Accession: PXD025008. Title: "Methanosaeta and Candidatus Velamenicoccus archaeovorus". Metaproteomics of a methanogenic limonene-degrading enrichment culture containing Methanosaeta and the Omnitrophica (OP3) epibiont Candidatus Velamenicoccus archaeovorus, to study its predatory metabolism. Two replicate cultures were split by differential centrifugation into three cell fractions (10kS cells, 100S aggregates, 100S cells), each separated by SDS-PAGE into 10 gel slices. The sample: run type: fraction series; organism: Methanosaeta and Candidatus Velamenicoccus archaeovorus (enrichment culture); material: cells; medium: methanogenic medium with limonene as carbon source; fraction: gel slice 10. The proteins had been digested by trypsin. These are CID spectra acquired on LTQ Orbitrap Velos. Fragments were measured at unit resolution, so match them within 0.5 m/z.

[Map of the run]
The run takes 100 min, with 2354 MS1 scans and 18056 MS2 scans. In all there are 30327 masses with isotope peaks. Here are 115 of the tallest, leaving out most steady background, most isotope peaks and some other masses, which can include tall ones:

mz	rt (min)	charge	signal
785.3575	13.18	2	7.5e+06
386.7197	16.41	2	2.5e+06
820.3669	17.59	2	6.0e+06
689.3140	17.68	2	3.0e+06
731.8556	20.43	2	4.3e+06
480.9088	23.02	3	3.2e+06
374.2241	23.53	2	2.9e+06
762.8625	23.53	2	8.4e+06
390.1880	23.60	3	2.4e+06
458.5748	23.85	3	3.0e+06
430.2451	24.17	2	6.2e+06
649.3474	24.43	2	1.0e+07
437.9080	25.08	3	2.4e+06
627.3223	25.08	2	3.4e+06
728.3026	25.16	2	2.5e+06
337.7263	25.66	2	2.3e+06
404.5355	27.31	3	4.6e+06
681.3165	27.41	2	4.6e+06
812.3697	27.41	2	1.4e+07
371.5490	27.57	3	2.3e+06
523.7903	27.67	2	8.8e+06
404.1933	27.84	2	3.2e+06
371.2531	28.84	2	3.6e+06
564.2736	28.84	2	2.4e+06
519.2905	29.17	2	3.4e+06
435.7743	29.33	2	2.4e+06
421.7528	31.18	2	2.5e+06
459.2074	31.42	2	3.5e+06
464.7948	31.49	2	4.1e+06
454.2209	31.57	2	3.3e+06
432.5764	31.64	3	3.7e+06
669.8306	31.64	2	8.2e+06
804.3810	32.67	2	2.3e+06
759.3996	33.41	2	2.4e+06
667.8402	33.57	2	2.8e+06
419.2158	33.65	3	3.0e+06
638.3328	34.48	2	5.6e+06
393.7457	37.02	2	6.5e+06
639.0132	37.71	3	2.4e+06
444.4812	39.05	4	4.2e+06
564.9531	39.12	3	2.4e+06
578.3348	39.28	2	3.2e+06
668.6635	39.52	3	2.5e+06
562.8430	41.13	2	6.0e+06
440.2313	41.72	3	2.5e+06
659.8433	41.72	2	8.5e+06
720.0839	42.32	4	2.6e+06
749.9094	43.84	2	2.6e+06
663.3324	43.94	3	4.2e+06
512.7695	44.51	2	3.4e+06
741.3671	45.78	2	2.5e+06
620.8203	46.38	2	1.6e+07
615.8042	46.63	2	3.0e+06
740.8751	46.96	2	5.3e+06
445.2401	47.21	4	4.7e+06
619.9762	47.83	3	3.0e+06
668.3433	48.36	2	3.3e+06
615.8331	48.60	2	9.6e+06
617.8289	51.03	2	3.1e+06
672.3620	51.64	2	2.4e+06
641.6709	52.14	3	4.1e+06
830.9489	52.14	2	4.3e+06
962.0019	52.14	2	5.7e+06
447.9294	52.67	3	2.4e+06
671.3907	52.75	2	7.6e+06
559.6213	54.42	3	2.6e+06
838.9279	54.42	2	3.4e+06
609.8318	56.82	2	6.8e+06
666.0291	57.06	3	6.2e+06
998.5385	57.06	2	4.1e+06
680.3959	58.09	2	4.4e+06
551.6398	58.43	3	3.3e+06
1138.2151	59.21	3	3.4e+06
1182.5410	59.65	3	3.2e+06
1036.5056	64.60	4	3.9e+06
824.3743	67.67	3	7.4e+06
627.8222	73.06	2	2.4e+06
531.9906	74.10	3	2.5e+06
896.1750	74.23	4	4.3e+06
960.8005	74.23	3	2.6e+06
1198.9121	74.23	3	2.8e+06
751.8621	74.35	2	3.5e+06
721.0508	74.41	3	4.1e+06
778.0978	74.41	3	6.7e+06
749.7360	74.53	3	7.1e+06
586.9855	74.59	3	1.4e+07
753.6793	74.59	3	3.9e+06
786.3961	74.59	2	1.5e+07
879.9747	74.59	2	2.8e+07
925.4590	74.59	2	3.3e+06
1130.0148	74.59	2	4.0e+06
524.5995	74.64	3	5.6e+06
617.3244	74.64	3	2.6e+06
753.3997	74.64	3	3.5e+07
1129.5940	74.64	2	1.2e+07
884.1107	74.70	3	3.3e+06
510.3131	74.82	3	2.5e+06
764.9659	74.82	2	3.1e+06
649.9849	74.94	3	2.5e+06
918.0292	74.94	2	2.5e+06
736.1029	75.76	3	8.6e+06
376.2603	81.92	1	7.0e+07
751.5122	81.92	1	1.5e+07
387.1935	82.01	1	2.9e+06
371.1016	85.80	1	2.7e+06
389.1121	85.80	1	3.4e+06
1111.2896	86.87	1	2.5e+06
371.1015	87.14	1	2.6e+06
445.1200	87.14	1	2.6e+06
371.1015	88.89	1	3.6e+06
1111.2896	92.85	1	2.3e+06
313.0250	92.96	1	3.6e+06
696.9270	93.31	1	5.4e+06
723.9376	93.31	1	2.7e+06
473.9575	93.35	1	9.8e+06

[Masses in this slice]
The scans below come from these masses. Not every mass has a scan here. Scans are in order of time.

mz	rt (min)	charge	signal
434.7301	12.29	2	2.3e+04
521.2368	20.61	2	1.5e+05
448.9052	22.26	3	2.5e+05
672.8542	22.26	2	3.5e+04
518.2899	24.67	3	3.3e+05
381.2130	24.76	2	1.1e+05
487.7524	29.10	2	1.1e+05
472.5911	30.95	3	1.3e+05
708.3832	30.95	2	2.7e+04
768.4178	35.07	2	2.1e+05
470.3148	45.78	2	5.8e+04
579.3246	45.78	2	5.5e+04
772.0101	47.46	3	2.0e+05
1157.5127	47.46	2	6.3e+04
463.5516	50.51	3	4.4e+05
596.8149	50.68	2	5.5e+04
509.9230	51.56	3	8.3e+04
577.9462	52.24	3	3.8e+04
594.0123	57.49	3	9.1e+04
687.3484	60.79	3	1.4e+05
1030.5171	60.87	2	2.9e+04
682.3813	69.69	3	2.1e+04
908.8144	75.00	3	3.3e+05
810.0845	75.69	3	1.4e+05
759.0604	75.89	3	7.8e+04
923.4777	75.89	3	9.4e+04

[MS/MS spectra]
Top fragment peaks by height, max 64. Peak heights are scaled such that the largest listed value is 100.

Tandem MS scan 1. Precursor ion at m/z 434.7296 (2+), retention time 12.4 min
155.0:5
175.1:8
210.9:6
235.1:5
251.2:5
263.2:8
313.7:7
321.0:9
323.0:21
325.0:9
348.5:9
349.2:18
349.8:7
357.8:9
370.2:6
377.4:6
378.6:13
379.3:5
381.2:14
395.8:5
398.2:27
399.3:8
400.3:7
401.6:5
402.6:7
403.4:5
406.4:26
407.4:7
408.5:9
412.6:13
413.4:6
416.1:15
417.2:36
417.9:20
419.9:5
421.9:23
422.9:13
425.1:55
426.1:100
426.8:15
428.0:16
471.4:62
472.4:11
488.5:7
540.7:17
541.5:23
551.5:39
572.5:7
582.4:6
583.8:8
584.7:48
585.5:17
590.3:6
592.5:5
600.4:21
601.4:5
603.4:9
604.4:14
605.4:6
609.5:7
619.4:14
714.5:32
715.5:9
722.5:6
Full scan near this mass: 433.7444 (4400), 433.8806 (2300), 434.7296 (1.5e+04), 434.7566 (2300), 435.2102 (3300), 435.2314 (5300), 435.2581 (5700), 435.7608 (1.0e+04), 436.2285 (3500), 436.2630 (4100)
Fragment annotation: 471.4 is y5; 600.4 is y6 +E; 714.5 is y7 +N; 357.8 is y7 2+; 406.4 is y8 2+ +P; 155.0 is b2 +GP; 398.2 is b4 +NE; 609.5 is b7 +PGG; 722.5 is b8 +I; 582.4 is y6-H2O; 251.2 is b3-H2O; 381.2 is b4-NH3; 592.5 is b7-NH3; 370.2 is a4; 426.1 is precursor-H2O 2+; 399.3 is b4 isotope; 472.4 is y5 isotope; 601.4 is y6 isotope; 715.5 is y7 isotope
What it could be:
1. GPNEPGGIK	90%

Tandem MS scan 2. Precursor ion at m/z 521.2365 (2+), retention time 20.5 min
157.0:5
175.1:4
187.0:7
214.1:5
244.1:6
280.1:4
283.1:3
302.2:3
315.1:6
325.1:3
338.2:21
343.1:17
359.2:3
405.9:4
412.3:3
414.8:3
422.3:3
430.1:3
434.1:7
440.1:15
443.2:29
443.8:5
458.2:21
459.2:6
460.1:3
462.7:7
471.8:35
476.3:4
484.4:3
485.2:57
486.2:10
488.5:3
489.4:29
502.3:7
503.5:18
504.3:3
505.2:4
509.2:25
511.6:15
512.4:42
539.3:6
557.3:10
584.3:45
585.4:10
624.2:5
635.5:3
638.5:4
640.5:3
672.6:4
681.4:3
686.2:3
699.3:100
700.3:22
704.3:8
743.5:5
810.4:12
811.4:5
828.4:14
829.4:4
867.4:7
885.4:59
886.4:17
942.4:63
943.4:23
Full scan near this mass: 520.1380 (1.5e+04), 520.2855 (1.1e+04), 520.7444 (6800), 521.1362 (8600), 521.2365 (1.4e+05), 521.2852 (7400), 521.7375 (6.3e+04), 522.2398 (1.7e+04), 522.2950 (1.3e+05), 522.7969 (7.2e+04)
Fragment annotation: 175.1 is y1 +R; 338.2 is y2 +Y; 485.2 is y3 +M[Oxidation]; 584.3 is y4 +V; 699.3 is y5 +D; 828.4 is y6 +E; 885.4 is y7 +G; 443.2 is y7 2+; 942.4 is y8 +G; 471.8 is y8 2+; 214.1 is b3 +VGG; 343.1 is b4 +E; 458.2 is b5 +D; 557.3 is b6 +V; 704.3 is b7 +M[Oxidation]; 681.4 is y5-H2O; 810.4 is y6-H2O; 325.1 is b4-H2O; 440.1 is b5-H2O; 539.3 is b6-H2O; 315.1 is a4; 512.4 is precursor-H2O 2+; 459.2 is b5 isotope; 486.2 is y3 isotope; 585.4 is y4 isotope; 700.3 is y5 isotope; 829.4 is y6 isotope; 886.4 is y7 isotope; 943.4 is y8 isotope
What it could be:
1. VGGEDVM[Oxidation]YR	99%

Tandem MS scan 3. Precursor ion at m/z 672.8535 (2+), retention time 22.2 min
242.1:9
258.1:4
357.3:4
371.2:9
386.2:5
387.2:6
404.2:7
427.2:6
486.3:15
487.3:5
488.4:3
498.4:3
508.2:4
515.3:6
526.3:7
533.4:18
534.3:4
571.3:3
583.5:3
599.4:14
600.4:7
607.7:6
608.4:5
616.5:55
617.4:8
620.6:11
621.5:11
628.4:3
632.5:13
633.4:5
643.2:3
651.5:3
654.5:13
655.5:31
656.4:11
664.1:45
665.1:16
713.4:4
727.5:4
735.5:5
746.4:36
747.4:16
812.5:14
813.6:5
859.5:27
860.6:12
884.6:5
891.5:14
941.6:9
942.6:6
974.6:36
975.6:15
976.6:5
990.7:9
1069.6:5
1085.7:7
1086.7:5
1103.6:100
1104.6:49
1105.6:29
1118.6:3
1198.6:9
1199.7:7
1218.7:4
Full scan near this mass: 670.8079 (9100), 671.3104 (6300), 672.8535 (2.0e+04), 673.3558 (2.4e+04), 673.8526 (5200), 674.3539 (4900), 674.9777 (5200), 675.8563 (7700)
Fragment annotation: 404.2 is y3 +QEK; 533.4 is y4 +E; 632.5 is y5 +V; 746.4 is y6 +N; 859.5 is y7 +I; 974.6 is y8 +D; 1103.6 is y9 +E; 616.5 is y10 2+ +K; 242.1 is b2 +LK; 371.2 is b3 +E; 486.3 is b4 +D; 599.4 is b5 +I; 713.4 is b6 +N; 812.5 is b7 +V; 941.6 is b8 +E; 1069.6 is b9 +Q; 1198.6 is b10 +E; 386.2 is y3-H2O; 387.2 is y3-NH3; 515.3 is y4-H2O; 1085.7 is y9-H2O; 664.1 is precursor-H2O 2+; 487.3 is b4 isotope; 534.3 is y4 isotope; 600.4 is b5 isotope; 633.4 is y5 isotope; 747.4 is y6 isotope; 813.6 is b7 isotope; 860.6 is y7 isotope; 942.6 is b8 isotope; 975.6 is y8 isotope; 1086.7 is y9-H2O isotope; 1104.6 is y9 isotope; 1199.7 is b10 isotope
What it could be:
1. LKEDINVEQEK	99%

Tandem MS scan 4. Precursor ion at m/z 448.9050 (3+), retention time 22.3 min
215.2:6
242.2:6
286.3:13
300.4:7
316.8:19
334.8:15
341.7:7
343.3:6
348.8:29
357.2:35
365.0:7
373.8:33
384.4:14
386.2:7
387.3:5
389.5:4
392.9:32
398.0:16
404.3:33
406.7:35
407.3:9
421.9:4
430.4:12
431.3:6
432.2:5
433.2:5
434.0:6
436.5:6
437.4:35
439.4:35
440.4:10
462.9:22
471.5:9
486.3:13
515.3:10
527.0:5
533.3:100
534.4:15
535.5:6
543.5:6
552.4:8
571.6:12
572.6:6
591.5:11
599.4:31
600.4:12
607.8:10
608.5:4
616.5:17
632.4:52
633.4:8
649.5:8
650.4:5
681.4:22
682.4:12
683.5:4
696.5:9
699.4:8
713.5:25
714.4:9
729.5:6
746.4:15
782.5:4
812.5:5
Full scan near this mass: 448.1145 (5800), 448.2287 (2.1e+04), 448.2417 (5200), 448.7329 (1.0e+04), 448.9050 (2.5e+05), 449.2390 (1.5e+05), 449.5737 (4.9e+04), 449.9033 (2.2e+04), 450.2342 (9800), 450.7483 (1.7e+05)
Same neutral mass as scan 3, at another charge and at about the same time. The peaks in common include scan 3's b5, b6, b7, y3, y4, y5, y6 and y10 2+.
Fragment annotation: 404.3 is y3 +QEK; 533.3 is y4 +E; 632.4 is y5 +V; 316.8 is y5 2+; 746.4 is y6 +N; 373.8 is y6 2+; 430.4 is y7 2+ +I; 552.4 is y9 2+ +ED; 616.5 is y10 2+ +K; 242.2 is b2 +LK; 486.3 is b4 +ED; 599.4 is b5 +I; 300.4 is b5 2+; 713.5 is b6 +N; 357.2 is b6 2+; 812.5 is b7 +V; 406.7 is b7 2+; 471.5 is b8 2+ +E; 386.2 is y3-H2O; 515.3 is y4-H2O; 398.0 is b7-H2O 2+; 343.3 is a3; 534.4 is y4 isotope; 600.4 is b5 isotope; 633.4 is y5 isotope; 714.4 is b6 isotope
What it could be:
1. LKEDINVEQEK	99%

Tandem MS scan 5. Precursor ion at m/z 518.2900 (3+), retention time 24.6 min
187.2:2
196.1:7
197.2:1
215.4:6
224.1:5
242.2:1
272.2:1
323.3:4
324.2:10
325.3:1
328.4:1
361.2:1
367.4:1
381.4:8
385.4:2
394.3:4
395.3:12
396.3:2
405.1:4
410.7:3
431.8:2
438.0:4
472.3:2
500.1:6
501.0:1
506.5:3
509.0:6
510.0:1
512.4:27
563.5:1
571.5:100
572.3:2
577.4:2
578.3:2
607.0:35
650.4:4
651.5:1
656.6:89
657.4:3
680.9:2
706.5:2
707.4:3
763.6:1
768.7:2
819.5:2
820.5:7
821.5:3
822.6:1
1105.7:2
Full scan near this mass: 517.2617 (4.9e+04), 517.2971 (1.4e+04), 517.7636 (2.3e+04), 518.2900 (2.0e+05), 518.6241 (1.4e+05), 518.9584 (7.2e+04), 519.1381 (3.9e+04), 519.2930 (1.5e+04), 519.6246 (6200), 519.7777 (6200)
Fragment annotation: 571.5 is y12 2+; 381.4 is y12 3+; 607.0 is y13 2+ +A; 656.6 is y14 2+ +V; 438.0 is y14 3+; 224.1 is b2-H2O; 323.3 is b3-H2O; 324.2 is b3-NH3; 394.3 is b4-H2O; 395.3 is b4-NH3; 512.4 is precursor-H2O 3+
What it could be:
1. QIVAPTAGAAAGDRVR	90%

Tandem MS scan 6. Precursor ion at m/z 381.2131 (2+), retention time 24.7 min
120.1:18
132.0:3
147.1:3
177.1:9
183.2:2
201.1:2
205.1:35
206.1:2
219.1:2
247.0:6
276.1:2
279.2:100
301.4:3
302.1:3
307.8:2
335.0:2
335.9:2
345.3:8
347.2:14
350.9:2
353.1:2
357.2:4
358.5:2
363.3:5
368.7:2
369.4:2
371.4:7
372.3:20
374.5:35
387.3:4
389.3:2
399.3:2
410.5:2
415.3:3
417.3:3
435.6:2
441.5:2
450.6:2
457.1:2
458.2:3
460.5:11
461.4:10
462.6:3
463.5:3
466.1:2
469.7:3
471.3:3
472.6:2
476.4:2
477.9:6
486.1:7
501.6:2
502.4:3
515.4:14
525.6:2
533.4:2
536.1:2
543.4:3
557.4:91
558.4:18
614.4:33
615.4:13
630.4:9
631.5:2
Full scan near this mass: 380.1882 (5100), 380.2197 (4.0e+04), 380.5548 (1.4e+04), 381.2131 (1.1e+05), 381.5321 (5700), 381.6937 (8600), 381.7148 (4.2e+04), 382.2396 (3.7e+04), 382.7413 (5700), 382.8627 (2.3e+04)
Fragment annotation: 147.1 is y1 +K; 276.1 is y2 +E; 347.2 is y3 +A; 460.5 is y4 +I; 557.4 is y5 +P; 279.2 is y5 2+; 614.4 is y6 +G; 205.1 is b2 +FG; 302.1 is b3 +P; 415.3 is b4 +I; 615.4 is b6 +AE; 177.1 is a2; 387.3 is a4; 372.3 is precursor-H2O 2+; 558.4 is y5 isotope
What it could be:
1. FGPIAEK	99%

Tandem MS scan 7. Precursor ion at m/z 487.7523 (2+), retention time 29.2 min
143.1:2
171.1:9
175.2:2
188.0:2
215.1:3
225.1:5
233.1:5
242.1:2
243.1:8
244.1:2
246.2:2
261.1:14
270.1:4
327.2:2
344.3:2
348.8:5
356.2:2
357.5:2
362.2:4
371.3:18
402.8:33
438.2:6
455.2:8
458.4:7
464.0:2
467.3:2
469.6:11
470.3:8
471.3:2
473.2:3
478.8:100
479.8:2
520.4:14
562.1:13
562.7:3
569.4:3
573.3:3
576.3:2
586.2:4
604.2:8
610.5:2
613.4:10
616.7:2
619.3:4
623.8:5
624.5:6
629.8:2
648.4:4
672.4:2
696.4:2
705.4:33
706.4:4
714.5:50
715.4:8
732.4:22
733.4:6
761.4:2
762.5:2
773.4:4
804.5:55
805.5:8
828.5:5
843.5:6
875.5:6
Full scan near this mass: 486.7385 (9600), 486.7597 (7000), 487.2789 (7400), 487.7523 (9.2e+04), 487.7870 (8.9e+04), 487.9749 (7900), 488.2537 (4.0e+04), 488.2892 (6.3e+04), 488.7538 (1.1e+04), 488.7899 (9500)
Fragment annotation: -
What it could be: no peptide assigned

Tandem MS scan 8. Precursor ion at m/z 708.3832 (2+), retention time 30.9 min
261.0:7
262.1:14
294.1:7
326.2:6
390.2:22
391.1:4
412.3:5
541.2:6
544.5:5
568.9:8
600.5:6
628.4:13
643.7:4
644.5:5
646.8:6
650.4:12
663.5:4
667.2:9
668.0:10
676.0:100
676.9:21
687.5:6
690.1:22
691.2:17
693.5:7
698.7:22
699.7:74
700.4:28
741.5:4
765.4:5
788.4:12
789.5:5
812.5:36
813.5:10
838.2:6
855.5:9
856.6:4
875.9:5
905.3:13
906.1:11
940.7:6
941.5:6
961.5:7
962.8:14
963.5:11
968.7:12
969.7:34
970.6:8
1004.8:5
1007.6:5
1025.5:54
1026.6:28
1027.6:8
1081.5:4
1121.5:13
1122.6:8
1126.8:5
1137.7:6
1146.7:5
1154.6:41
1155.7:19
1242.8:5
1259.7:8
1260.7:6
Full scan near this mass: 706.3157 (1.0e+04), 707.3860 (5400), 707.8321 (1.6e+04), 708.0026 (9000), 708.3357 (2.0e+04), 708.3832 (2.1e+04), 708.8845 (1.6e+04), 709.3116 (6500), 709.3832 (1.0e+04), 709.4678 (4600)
Fragment annotation: 262.1 is y2 +SR; 391.1 is y3 +E; 788.4 is y7; 1146.7 is y11; 1259.7 is y12 +L; 412.3 is b4; 628.4 is b6 +SE; 741.5 is b7 +L; 855.5 is b8 +N; 968.7 is b9 +I; 1025.5 is b10 +G; 1154.6 is b11 +E; 1007.6 is b10-H2O; 1137.7 is b11-NH3; 699.7 is precursor-H2O 2+; 789.5 is y7 isotope; 856.6 is b8 isotope; 1026.6 is b10 isotope; 1155.7 is b11 isotope; 1260.7 is y12 isotope
What it could be:
1. RLAASELNIGESR	99%

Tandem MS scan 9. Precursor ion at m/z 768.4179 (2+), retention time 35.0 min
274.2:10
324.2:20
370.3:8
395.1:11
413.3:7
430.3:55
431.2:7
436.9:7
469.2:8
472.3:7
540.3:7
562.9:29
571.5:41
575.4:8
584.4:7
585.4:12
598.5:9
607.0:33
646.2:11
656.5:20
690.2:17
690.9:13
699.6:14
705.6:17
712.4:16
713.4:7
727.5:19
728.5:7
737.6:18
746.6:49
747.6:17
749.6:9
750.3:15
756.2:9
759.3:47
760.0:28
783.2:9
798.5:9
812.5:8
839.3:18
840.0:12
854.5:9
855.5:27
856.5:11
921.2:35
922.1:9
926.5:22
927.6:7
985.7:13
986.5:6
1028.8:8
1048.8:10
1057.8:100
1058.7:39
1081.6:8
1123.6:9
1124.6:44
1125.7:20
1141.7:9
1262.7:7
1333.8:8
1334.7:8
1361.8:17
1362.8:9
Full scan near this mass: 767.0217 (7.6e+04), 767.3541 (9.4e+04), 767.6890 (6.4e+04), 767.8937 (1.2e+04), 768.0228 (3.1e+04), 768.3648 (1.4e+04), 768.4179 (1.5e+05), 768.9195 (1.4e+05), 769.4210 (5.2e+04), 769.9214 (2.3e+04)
Fragment annotation: 274.2 is y2 +VR; 430.3 is y3 +R; 436.9 is y9 2+; 472.3 is y10 2+ +A; 1141.7 is y12 +PT; 571.5 is y12 2+; 607.0 is y13 2+ +A; 324.2 is b3 +[Gln->pyro-Glu]-QIV; 395.1 is b4 +A; 1262.7 is b14; 1361.8 is b15 +V; 413.3 is y3-NH3; 584.4 is y5-H2O; 727.5 is y7-NH3; 854.5 is y9-H2O; 855.5 is y9-NH3; 926.5 is y10-NH3; 1123.6 is y12-H2O; 1124.6 is y12-NH3; 575.4 is b6-H2O; 646.2 is b7-H2O; 656.5 is y14 2+ or y6-NH3; 759.3 is precursor-H2O 2+; 431.2 is y3 isotope; 728.5 is y7-NH3 isotope; 856.5 is y9-NH3 isotope; 927.6 is y10-NH3 isotope; 1125.7 is y12-NH3 isotope; 1362.8 is b15 isotope
What it could be:
1. [Gln->pyro-Glu]-QIVAPTAGAAAGDRVR	99%

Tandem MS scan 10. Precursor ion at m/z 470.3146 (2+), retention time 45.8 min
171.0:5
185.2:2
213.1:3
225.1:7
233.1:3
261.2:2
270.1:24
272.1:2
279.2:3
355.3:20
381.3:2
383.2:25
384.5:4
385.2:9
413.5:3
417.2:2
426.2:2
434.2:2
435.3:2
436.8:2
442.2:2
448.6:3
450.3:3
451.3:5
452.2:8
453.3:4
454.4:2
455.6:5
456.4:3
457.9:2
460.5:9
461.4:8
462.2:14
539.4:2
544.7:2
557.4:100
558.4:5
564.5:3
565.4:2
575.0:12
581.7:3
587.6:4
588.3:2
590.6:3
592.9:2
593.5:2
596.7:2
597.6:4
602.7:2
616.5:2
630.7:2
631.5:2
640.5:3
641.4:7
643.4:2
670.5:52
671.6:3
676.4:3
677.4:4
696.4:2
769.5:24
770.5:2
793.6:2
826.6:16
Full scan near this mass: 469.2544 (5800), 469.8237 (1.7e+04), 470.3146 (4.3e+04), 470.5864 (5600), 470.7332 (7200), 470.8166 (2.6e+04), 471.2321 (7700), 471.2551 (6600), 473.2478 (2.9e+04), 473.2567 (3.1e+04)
Fragment annotation: 557.4 is y5; 279.2 is y5 2+; 670.5 is y6 +I; 769.5 is y7 +V; 385.2 is y7 2+; 826.6 is y8 +G; 171.0 is b2 +LG; 270.1 is b3 +V; 383.2 is b4 +I; 593.5 is b6 +PI; 442.2 is y4-H2O; 676.4 is b7-H2O; 355.3 is a4; 558.4 is y5 isotope; 671.6 is y6 isotope; 770.5 is y7 isotope
What it could be:
1. LGVIPITVK	99%

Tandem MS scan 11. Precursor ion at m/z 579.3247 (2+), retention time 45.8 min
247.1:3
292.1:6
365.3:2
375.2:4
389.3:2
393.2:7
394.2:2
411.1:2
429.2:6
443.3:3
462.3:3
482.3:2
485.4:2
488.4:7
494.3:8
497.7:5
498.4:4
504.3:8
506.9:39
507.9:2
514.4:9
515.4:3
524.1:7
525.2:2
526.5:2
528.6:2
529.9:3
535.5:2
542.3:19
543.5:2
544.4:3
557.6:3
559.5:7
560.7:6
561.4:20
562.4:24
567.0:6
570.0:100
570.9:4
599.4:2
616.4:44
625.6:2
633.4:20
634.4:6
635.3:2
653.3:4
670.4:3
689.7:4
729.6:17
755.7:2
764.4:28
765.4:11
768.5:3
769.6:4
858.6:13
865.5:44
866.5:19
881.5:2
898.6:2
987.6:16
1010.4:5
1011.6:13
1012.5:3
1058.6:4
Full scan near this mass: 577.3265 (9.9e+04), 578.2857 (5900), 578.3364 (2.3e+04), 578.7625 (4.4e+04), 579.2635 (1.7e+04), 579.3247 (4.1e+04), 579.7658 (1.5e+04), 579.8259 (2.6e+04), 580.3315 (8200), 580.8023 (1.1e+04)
Fragment annotation: 488.4 is y4; 559.5 is y5 +A; 616.4 is y6 +G; 729.6 is y7 +L; 365.3 is y7 2+; 858.6 is y8 +E; 987.6 is y9 +E; 494.3 is y9 2+; 1058.6 is y10 +A; 429.2 is b4; 542.3 is b5 +L; 670.4 is b7 +GA; 898.6 is b9 +DL; 1011.6 is b10 +I; 514.4 is a5; 570.0 is precursor-H2O 2+; 1012.5 is b10 isotope
What it could be:
1. VAEELGADLIK	99%

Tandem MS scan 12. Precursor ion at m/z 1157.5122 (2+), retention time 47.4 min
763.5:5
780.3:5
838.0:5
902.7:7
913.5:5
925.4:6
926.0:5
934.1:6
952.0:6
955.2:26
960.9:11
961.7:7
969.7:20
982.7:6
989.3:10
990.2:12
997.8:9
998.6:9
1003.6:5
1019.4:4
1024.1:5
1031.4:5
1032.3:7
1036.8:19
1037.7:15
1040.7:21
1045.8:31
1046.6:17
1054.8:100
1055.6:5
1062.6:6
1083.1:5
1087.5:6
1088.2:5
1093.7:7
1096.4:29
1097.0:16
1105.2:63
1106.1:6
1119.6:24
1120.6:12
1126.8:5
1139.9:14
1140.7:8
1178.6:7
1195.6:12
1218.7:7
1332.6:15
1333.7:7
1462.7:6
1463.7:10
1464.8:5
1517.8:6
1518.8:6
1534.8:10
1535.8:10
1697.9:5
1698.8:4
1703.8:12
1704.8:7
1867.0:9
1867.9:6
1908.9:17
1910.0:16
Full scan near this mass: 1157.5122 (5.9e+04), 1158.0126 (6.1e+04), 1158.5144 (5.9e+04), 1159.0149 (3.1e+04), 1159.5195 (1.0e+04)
Fragment annotation: 1062.6 is y10; 1119.6 is y11 +G; 1218.7 is y12 +V; 1332.6 is y13 +N; 1463.7 is y14 +M; 1534.8 is y15 +A; 1697.9 is y16 +Y; 1908.9 is y18 +PN; 955.2 is y18 2+; 1036.8 is y19 2+ +Y; 1093.7 is y20 2+ +N; 780.3 is b7; 1096.4 is b10 +AMN; 1195.6 is b11 +V; 1703.8 is b16; 1867.0 is b17 +Y; 969.7 is b18 2+ +A; 1054.8 is b20 2+ +GI; 1105.2 is b21 2+ +T; 763.5 is b7-NH3; 1178.6 is b11-NH3; 1045.8 is b20-H2O 2+; 1120.6 is y11 isotope; 1333.7 is y13 isotope; 1464.8 is y14 isotope; 1535.8 is y15 isotope; 1698.8 is y16 isotope; 1704.8 is b16 isotope; 1867.9 is b17 isotope; 1910.0 is y18 isotope
What it could be:
1. GANYPNYAMNVGHQGEYAGITS	99%

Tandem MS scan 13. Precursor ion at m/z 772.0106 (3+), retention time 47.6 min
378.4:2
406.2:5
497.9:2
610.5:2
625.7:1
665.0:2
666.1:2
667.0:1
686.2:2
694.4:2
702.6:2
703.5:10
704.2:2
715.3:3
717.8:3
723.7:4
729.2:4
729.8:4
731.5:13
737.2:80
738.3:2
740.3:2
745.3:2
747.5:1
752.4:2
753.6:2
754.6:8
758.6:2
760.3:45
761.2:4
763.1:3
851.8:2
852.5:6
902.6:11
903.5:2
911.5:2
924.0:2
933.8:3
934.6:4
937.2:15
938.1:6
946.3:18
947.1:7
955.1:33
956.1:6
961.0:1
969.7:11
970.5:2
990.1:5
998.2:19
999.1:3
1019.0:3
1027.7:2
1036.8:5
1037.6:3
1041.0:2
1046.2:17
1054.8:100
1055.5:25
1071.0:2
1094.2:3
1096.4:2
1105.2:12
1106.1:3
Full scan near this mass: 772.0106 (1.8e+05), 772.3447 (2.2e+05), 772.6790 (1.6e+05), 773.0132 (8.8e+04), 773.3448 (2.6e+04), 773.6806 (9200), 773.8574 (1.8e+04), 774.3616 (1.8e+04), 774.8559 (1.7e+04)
The same neutral mass as scan 12, at another charge and at about the same time. The peaks in common include scan 12's b18 2+, b20 2+, b21 2+ and y18 2+.
Fragment annotation: 955.1 is y18 2+; 406.2 is b4; 852.5 is b16 2+; 969.7 is b18 2+ +YA; 998.2 is b19 2+ +G; 1054.8 is b20 2+ +I; 1105.2 is b21 2+ +T; 946.3 is y18-H2O 2+ or y18-NH3 2+
What it could be:
1. GANYPNYAMNVGHQGEYAGITS	99%

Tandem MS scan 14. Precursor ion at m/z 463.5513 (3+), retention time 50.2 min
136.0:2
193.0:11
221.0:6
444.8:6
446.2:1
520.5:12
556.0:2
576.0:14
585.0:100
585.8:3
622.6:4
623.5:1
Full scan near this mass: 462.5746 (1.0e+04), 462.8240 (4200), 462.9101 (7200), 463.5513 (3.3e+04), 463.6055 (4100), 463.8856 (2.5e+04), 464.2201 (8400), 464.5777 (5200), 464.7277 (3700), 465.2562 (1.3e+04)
Fragment annotation: 520.5 is y8 2+; 585.0 is y9 2+ +E; 444.8 is y10 3+ +Y; 221.0 is b2 +GY; 576.0 is y9-H2O 2+; 193.0 is a2; 136.0 is imm. Y
What it could be:
1. GYEDMEEFLKK	60%

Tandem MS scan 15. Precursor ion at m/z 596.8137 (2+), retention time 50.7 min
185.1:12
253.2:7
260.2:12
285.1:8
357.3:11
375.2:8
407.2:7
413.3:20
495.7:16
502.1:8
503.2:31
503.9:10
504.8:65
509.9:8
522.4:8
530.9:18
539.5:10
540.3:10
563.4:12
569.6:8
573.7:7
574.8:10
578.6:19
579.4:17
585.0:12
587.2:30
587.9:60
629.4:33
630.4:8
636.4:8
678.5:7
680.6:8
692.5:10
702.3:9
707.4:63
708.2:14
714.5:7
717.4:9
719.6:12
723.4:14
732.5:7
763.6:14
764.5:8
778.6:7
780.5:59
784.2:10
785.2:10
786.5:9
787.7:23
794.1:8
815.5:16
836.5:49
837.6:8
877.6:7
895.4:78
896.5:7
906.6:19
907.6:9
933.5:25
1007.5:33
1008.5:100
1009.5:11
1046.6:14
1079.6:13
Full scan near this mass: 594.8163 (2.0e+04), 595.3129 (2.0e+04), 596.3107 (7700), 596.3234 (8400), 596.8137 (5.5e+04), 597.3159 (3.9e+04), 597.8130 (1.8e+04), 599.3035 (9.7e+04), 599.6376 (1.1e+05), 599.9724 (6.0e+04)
Fragment annotation: 260.2 is y2 +IK; 375.2 is y3 +D; 522.4 is y4 +F; 636.4 is y5 +N; 723.4 is y6 +S; 780.5 is y7 +G; 895.4 is y8 +D; 1008.5 is y9 +L; 504.8 is y9 2+; 1079.6 is y10 +A; 185.1 is b2 +IA; 413.3 is b4 +LD; 933.5 is b9; 1046.6 is b10 +I; 357.3 is y3-H2O; 877.6 is y8-H2O; 587.9 is precursor-H2O 2+; 896.5 is y8 isotope; 1009.5 is y9 isotope
What it could be:
1. IALDGSNFDIK	99%

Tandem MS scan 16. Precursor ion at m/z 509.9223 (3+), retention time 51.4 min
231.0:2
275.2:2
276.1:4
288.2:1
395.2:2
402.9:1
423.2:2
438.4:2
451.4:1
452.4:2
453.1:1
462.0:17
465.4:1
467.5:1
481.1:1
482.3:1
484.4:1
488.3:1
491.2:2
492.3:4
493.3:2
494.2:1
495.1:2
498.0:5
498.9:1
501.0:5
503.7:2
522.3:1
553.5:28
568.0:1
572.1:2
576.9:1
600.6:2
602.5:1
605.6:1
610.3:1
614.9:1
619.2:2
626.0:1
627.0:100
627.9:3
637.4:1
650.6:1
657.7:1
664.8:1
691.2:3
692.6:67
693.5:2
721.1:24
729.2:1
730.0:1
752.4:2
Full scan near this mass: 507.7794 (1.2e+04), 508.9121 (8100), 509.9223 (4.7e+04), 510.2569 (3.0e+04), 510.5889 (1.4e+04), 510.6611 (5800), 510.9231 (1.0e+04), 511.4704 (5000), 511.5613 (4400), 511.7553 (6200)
Fragment annotation: 553.5 is y10 2+; 627.0 is y11 2+ +F; 692.6 is y12 2+ +M; 462.0 is y12 3+; 721.1 is y13 2+ +G; 276.1 is b3 +SGM; 423.2 is b4 +F; 395.2 is a4
What it could be:
1. SGMFVMALTDAEKK	99%

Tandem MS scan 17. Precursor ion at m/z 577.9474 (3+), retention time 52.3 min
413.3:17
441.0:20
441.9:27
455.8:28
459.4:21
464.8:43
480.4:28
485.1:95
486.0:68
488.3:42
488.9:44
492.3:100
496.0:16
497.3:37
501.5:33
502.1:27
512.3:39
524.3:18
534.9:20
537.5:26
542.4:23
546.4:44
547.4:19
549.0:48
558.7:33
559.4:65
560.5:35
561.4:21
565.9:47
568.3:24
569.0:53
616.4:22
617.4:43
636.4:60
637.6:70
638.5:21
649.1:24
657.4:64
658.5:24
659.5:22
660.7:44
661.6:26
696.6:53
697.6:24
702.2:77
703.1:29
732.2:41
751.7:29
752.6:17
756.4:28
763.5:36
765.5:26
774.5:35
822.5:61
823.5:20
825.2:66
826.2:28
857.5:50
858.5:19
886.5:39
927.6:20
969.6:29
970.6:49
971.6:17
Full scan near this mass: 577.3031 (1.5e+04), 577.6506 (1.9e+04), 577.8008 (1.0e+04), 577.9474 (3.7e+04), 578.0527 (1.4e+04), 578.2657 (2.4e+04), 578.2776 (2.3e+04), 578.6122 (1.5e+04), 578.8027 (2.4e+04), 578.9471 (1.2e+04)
Fragment annotation: -
What it could be: no confident match

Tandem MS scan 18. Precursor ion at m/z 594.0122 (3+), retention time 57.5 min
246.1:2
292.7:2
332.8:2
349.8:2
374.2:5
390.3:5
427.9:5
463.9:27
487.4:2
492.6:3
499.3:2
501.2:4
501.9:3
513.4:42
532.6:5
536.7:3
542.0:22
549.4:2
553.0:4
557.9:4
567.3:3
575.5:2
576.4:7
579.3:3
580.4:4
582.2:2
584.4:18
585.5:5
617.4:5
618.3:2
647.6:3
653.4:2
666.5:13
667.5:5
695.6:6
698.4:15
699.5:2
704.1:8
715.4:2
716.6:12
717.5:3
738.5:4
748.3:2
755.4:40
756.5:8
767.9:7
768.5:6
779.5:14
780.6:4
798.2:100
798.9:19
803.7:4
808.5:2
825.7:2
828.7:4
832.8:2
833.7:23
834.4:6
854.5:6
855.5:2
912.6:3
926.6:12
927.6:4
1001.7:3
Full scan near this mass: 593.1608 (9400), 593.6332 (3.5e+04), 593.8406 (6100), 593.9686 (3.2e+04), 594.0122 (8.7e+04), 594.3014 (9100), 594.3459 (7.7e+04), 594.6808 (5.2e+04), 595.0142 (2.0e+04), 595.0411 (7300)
Fragment annotation: 246.1 is y2 +AR; 374.2 is y3 +Q; 487.4 is y4 +L; 584.4 is y5 +P; 698.4 is y6 +N; 755.4 is y7 +G; 854.5 is y8 +V; 427.9 is y8 2+; 1001.7 is y9 +F; 557.9 is y10 2+ +I; 666.5 is b6; 779.5 is b7 +I; 926.6 is b8 +F; 463.9 is b8 2+; 513.4 is b9 2+ +V; 542.0 is b10 2+ +G; 647.6 is b12 2+ +NP; 704.1 is b13 2+ +L; 738.5 is y7-NH3; 585.5 is y5 isotope; 667.5 is b6 isotope; 699.5 is y6 isotope; 756.5 is y7 isotope; 780.6 is b7 isotope; 855.5 is y8 isotope; 927.6 is b8 isotope
What it could be:
1. VRPDVVIFVGNPLQAR	99%

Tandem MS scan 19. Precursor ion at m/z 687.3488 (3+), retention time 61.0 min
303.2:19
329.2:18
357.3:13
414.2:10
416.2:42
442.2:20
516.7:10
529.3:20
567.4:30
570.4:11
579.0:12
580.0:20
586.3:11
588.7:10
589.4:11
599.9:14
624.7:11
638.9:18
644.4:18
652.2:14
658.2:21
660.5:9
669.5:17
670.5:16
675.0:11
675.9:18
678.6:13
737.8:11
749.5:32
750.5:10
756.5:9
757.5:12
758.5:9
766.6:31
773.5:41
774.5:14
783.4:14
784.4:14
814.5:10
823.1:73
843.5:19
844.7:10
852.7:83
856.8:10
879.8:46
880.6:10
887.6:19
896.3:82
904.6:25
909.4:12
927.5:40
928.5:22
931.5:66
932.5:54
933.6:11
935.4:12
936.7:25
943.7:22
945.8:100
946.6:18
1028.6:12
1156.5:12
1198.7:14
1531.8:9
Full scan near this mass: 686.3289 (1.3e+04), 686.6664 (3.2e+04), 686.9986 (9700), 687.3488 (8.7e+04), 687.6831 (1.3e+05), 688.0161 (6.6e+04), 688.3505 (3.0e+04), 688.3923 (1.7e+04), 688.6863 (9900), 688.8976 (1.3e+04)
Fragment annotation: 303.2 is y2 +QR; 416.2 is y3 +L; 529.3 is y4 +I; 773.5 is y6 +DE; 904.6 is y7 +M; 567.4 is y9 2+ +TQ; 852.7 is y15 2+; 896.3 is y16 2+ +S; 945.8 is y17 2+ +V; 357.3 is b4; 927.5 is b10; 1028.6 is b11 +T; 1156.5 is b12 +Q; 579.0 is b12 2+; 644.4 is b13 2+ +M; 1531.8 is b15 +DE; 766.6 is b15 2+; 823.1 is b16 2+ +I; 879.8 is b17 2+ +L; 943.7 is b18 2+ +Q; 843.5 is y15-H2O 2+; 757.5 is b15-H2O 2+ or b8; 774.5 is y6 isotope; 928.5 is b10 isotope
What it could be:
1. AVVSPSSEGITQMDEILQR	99%

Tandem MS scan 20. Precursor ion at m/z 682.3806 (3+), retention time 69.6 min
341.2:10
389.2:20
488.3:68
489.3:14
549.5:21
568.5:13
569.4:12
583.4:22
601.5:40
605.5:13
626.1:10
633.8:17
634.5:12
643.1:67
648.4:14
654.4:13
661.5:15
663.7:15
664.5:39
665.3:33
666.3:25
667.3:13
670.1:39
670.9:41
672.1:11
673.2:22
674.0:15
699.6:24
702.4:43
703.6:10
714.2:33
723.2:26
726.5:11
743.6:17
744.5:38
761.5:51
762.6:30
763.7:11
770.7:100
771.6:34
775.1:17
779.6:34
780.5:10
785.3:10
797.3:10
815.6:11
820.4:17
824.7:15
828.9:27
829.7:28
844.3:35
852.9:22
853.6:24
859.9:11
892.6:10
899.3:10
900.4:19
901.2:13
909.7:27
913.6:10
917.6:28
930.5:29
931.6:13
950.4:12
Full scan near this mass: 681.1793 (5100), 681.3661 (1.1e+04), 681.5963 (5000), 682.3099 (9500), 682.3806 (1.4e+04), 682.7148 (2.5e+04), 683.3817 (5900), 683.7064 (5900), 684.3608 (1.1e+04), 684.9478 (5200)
Fragment annotation: 389.2 is y3 +QNK; 488.3 is y4 +V; 601.5 is y5 +L; 702.4 is y6 +T; 815.6 is y7 +L; 930.5 is y8 +D; 643.1 is y12 2+; 699.6 is y13 2+ +L; 852.9 is y16 2+ +YGS; 909.7 is y17 2+ +L; 341.2 is b3 +LNL; 648.4 is b6 +YGS; 761.5 is b7 +L; 723.2 is b14 2+; 779.6 is b15 2+ +L; 828.9 is b16 2+ +V; 583.4 is y5-H2O; 913.6 is y8-NH3; 744.5 is b7-NH3; 714.2 is b14-H2O 2+; 489.3 is y4 isotope; 703.6 is y6 isotope; 762.6 is b7 isotope; 931.6 is y8 isotope
What it could be:
1. LNLYGSLPGTVDLTLVQNK	99%

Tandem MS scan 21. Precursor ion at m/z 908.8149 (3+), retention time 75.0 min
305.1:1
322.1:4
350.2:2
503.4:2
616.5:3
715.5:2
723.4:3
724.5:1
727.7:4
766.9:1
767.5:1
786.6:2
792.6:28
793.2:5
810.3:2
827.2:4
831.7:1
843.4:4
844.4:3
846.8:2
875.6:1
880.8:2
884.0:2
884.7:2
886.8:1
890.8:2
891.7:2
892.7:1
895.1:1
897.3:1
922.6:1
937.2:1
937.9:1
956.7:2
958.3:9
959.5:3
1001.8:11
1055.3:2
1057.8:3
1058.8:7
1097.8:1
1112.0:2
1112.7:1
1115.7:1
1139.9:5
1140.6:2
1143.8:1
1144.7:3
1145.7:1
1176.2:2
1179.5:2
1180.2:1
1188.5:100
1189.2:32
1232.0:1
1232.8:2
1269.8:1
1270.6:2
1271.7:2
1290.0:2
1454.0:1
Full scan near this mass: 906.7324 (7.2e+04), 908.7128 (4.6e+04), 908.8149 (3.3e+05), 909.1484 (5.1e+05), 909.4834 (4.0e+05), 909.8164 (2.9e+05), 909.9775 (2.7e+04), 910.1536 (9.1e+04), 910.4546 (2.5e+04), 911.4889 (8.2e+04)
Fragment annotation: 503.4 is y5; 616.5 is y6 +I; 715.5 is y7 +V; 843.4 is y8 +Q; 1057.8 is y10 +VD; 1144.7 is y11 +S; 727.7 is y14 2+ +PVL; 827.2 is y16 2+ +AK; 958.3 is y18 2+ +FD; 1001.8 is y19 2+ +S; 1139.9 is y21 2+ +YI; 1188.5 is y22 2+ +P; 723.4 is b5; 1271.7 is b10; 884.0 is b15 2+; 1112.0 is b19 2+; 322.1 is a2; 792.6 is y22 3+ or b6-H2O; 724.5 is b5 isotope; 844.4 is y8 isotope; 1145.7 is y11 isotope
What it could be:
1. WYPYISFDAKPVLSVDQVIGAIDK	99%

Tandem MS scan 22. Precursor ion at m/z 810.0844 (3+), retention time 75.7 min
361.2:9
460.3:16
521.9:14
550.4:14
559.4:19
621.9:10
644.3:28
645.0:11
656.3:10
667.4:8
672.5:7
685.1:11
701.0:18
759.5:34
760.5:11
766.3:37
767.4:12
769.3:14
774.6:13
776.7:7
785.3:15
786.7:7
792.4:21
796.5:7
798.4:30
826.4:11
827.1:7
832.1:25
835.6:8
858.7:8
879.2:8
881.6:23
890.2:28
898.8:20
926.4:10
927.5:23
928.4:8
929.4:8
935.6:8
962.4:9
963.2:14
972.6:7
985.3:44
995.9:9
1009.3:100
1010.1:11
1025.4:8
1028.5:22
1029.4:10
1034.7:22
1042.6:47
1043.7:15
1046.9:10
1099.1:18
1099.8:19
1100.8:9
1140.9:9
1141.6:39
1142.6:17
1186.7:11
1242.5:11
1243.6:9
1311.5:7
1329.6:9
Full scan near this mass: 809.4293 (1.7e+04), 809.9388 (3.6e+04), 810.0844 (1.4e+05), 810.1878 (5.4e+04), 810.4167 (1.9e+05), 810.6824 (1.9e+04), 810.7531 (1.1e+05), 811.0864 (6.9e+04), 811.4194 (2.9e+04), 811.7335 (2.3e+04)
Fragment annotation: 361.2 is y3 +EGR; 460.3 is y4 +V; 559.4 is y5 +V; 672.5 is y6 +L; 759.5 is y7 +S; 858.7 is y8 +V; 1042.6 is y10 +PS; 521.9 is y10 2+; 1099.8 is y11 +G; 550.4 is y11 2+; 1186.7 is y12 +S; 644.3 is y13 2+ +T; 701.0 is y14 2+ +I; 774.6 is y15 2+ +F; 832.1 is y16 2+ +D; 881.6 is y17 2+ +V; 995.9 is y19 2+ +DL; 667.4 is b5; 766.3 is b6 +V; 1028.5 is b8 +DF; 1141.6 is b9 +I; 1242.5 is b10 +T; 1329.6 is b11 +S; 835.6 is b15 2+; 879.2 is b16 2+ +S; 935.6 is b17 2+ +L; 985.3 is b18 2+ +V; 1034.7 is b19 2+ +V; 1099.1 is b20 2+ +E; 685.1 is b12-H2O 2+; 760.5 is y7 isotope; 767.4 is b6 isotope; 1029.4 is b8 isotope; 1043.7 is y10 isotope; 1100.8 is y11 isotope; 1142.6 is b9 isotope; 1243.6 is b10 isotope
What it could be:
1. FYQDLVDFITSGPSVSLVVEGR	99%

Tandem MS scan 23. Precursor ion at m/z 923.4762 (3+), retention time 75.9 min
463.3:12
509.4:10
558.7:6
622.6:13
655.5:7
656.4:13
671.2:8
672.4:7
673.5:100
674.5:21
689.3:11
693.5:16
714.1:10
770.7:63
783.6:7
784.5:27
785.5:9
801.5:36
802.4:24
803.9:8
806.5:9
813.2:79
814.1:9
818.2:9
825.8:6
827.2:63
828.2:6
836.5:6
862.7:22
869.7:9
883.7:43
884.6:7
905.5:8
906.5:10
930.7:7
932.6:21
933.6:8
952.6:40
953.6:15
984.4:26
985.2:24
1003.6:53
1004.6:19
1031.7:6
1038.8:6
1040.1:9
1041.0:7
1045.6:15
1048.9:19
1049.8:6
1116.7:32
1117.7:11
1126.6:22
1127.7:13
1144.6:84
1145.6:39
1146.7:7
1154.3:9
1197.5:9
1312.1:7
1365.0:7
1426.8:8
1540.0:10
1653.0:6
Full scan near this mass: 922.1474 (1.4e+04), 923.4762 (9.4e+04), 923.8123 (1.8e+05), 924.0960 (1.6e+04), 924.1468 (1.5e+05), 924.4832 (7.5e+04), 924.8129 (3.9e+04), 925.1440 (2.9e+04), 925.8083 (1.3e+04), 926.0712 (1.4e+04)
Fragment annotation: 463.3 is y4; 673.5 is y6 +PL; 801.5 is y7 +Q; 932.6 is y8 +M; 1003.6 is y9 +A; 1116.7 is y10 +L; 813.2 is y15 2+; 862.7 is y16 2+ +V; 689.3 is b6; 930.7 is b8 +LQ; 1045.6 is b9 +D; 1144.6 is b10 +V; 1426.8 is b13 +PGQ; 714.1 is b13 2+; 1540.0 is b14 +L; 770.7 is b14 2+; 1653.0 is b15 +L; 827.2 is b15 2+; 883.7 is b16 2+ +L; 1048.9 is b19 2+ +AMQ; 1197.5 is b22 2+ +PLS; 655.5 is y6-H2O; 656.4 is y6-NH3; 783.6 is y7-H2O; 1031.7 is y19-H2O 2+; 1126.6 is b10-H2O; 818.2 is b15-H2O 2+; 784.5 is b7-H2O or y7-NH3; 984.4 is b18 2+ or y18 2+; 674.5 is y6 isotope; 933.6 is y8 isotope; 1004.6 is y9 isotope; 1117.7 is y10 isotope; 1127.7 is b10-H2O isotope; 1145.6 is b10 isotope
What it could be:
1. LSMDLELQDVPGQLLLAMQPLSDNK	99%

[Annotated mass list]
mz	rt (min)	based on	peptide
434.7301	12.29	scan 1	GPNEPGGIK
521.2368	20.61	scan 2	VGGEDVM[Oxidation]YR
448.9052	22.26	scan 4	LKEDINVEQEK
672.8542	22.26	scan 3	LKEDINVEQEK
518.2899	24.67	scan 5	QIVAPTAGAAAGDRVR
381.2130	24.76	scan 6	FGPIAEK
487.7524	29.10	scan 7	no label
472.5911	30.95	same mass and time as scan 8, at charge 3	RLAASELNIGESR
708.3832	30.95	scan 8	RLAASELNIGESR
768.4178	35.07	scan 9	[Gln->pyro-Glu]-QIVAPTAGAAAGDRVR
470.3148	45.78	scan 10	LGVIPITVK
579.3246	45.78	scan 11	VAEELGADLIK
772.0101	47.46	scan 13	GANYPNYAMNVGHQGEYAGITS
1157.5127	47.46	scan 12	GANYPNYAMNVGHQGEYAGITS
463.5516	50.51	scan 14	GYEDMEEFLKK (uncertain)
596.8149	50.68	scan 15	IALDGSNFDIK
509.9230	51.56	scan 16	SGMFVMALTDAEKK
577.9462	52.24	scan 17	no label
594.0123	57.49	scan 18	VRPDVVIFVGNPLQAR
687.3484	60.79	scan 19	AVVSPSSEGITQMDEILQR
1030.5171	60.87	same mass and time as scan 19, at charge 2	AVVSPSSEGITQMDEILQR
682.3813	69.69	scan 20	LNLYGSLPGTVDLTLVQNK
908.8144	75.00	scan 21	WYPYISFDAKPVLSVDQVIGAIDK
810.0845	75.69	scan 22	FYQDLVDFITSGPSVSLVVEGR
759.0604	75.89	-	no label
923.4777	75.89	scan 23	LSMDLELQDVPGQLLLAMQPLSDNK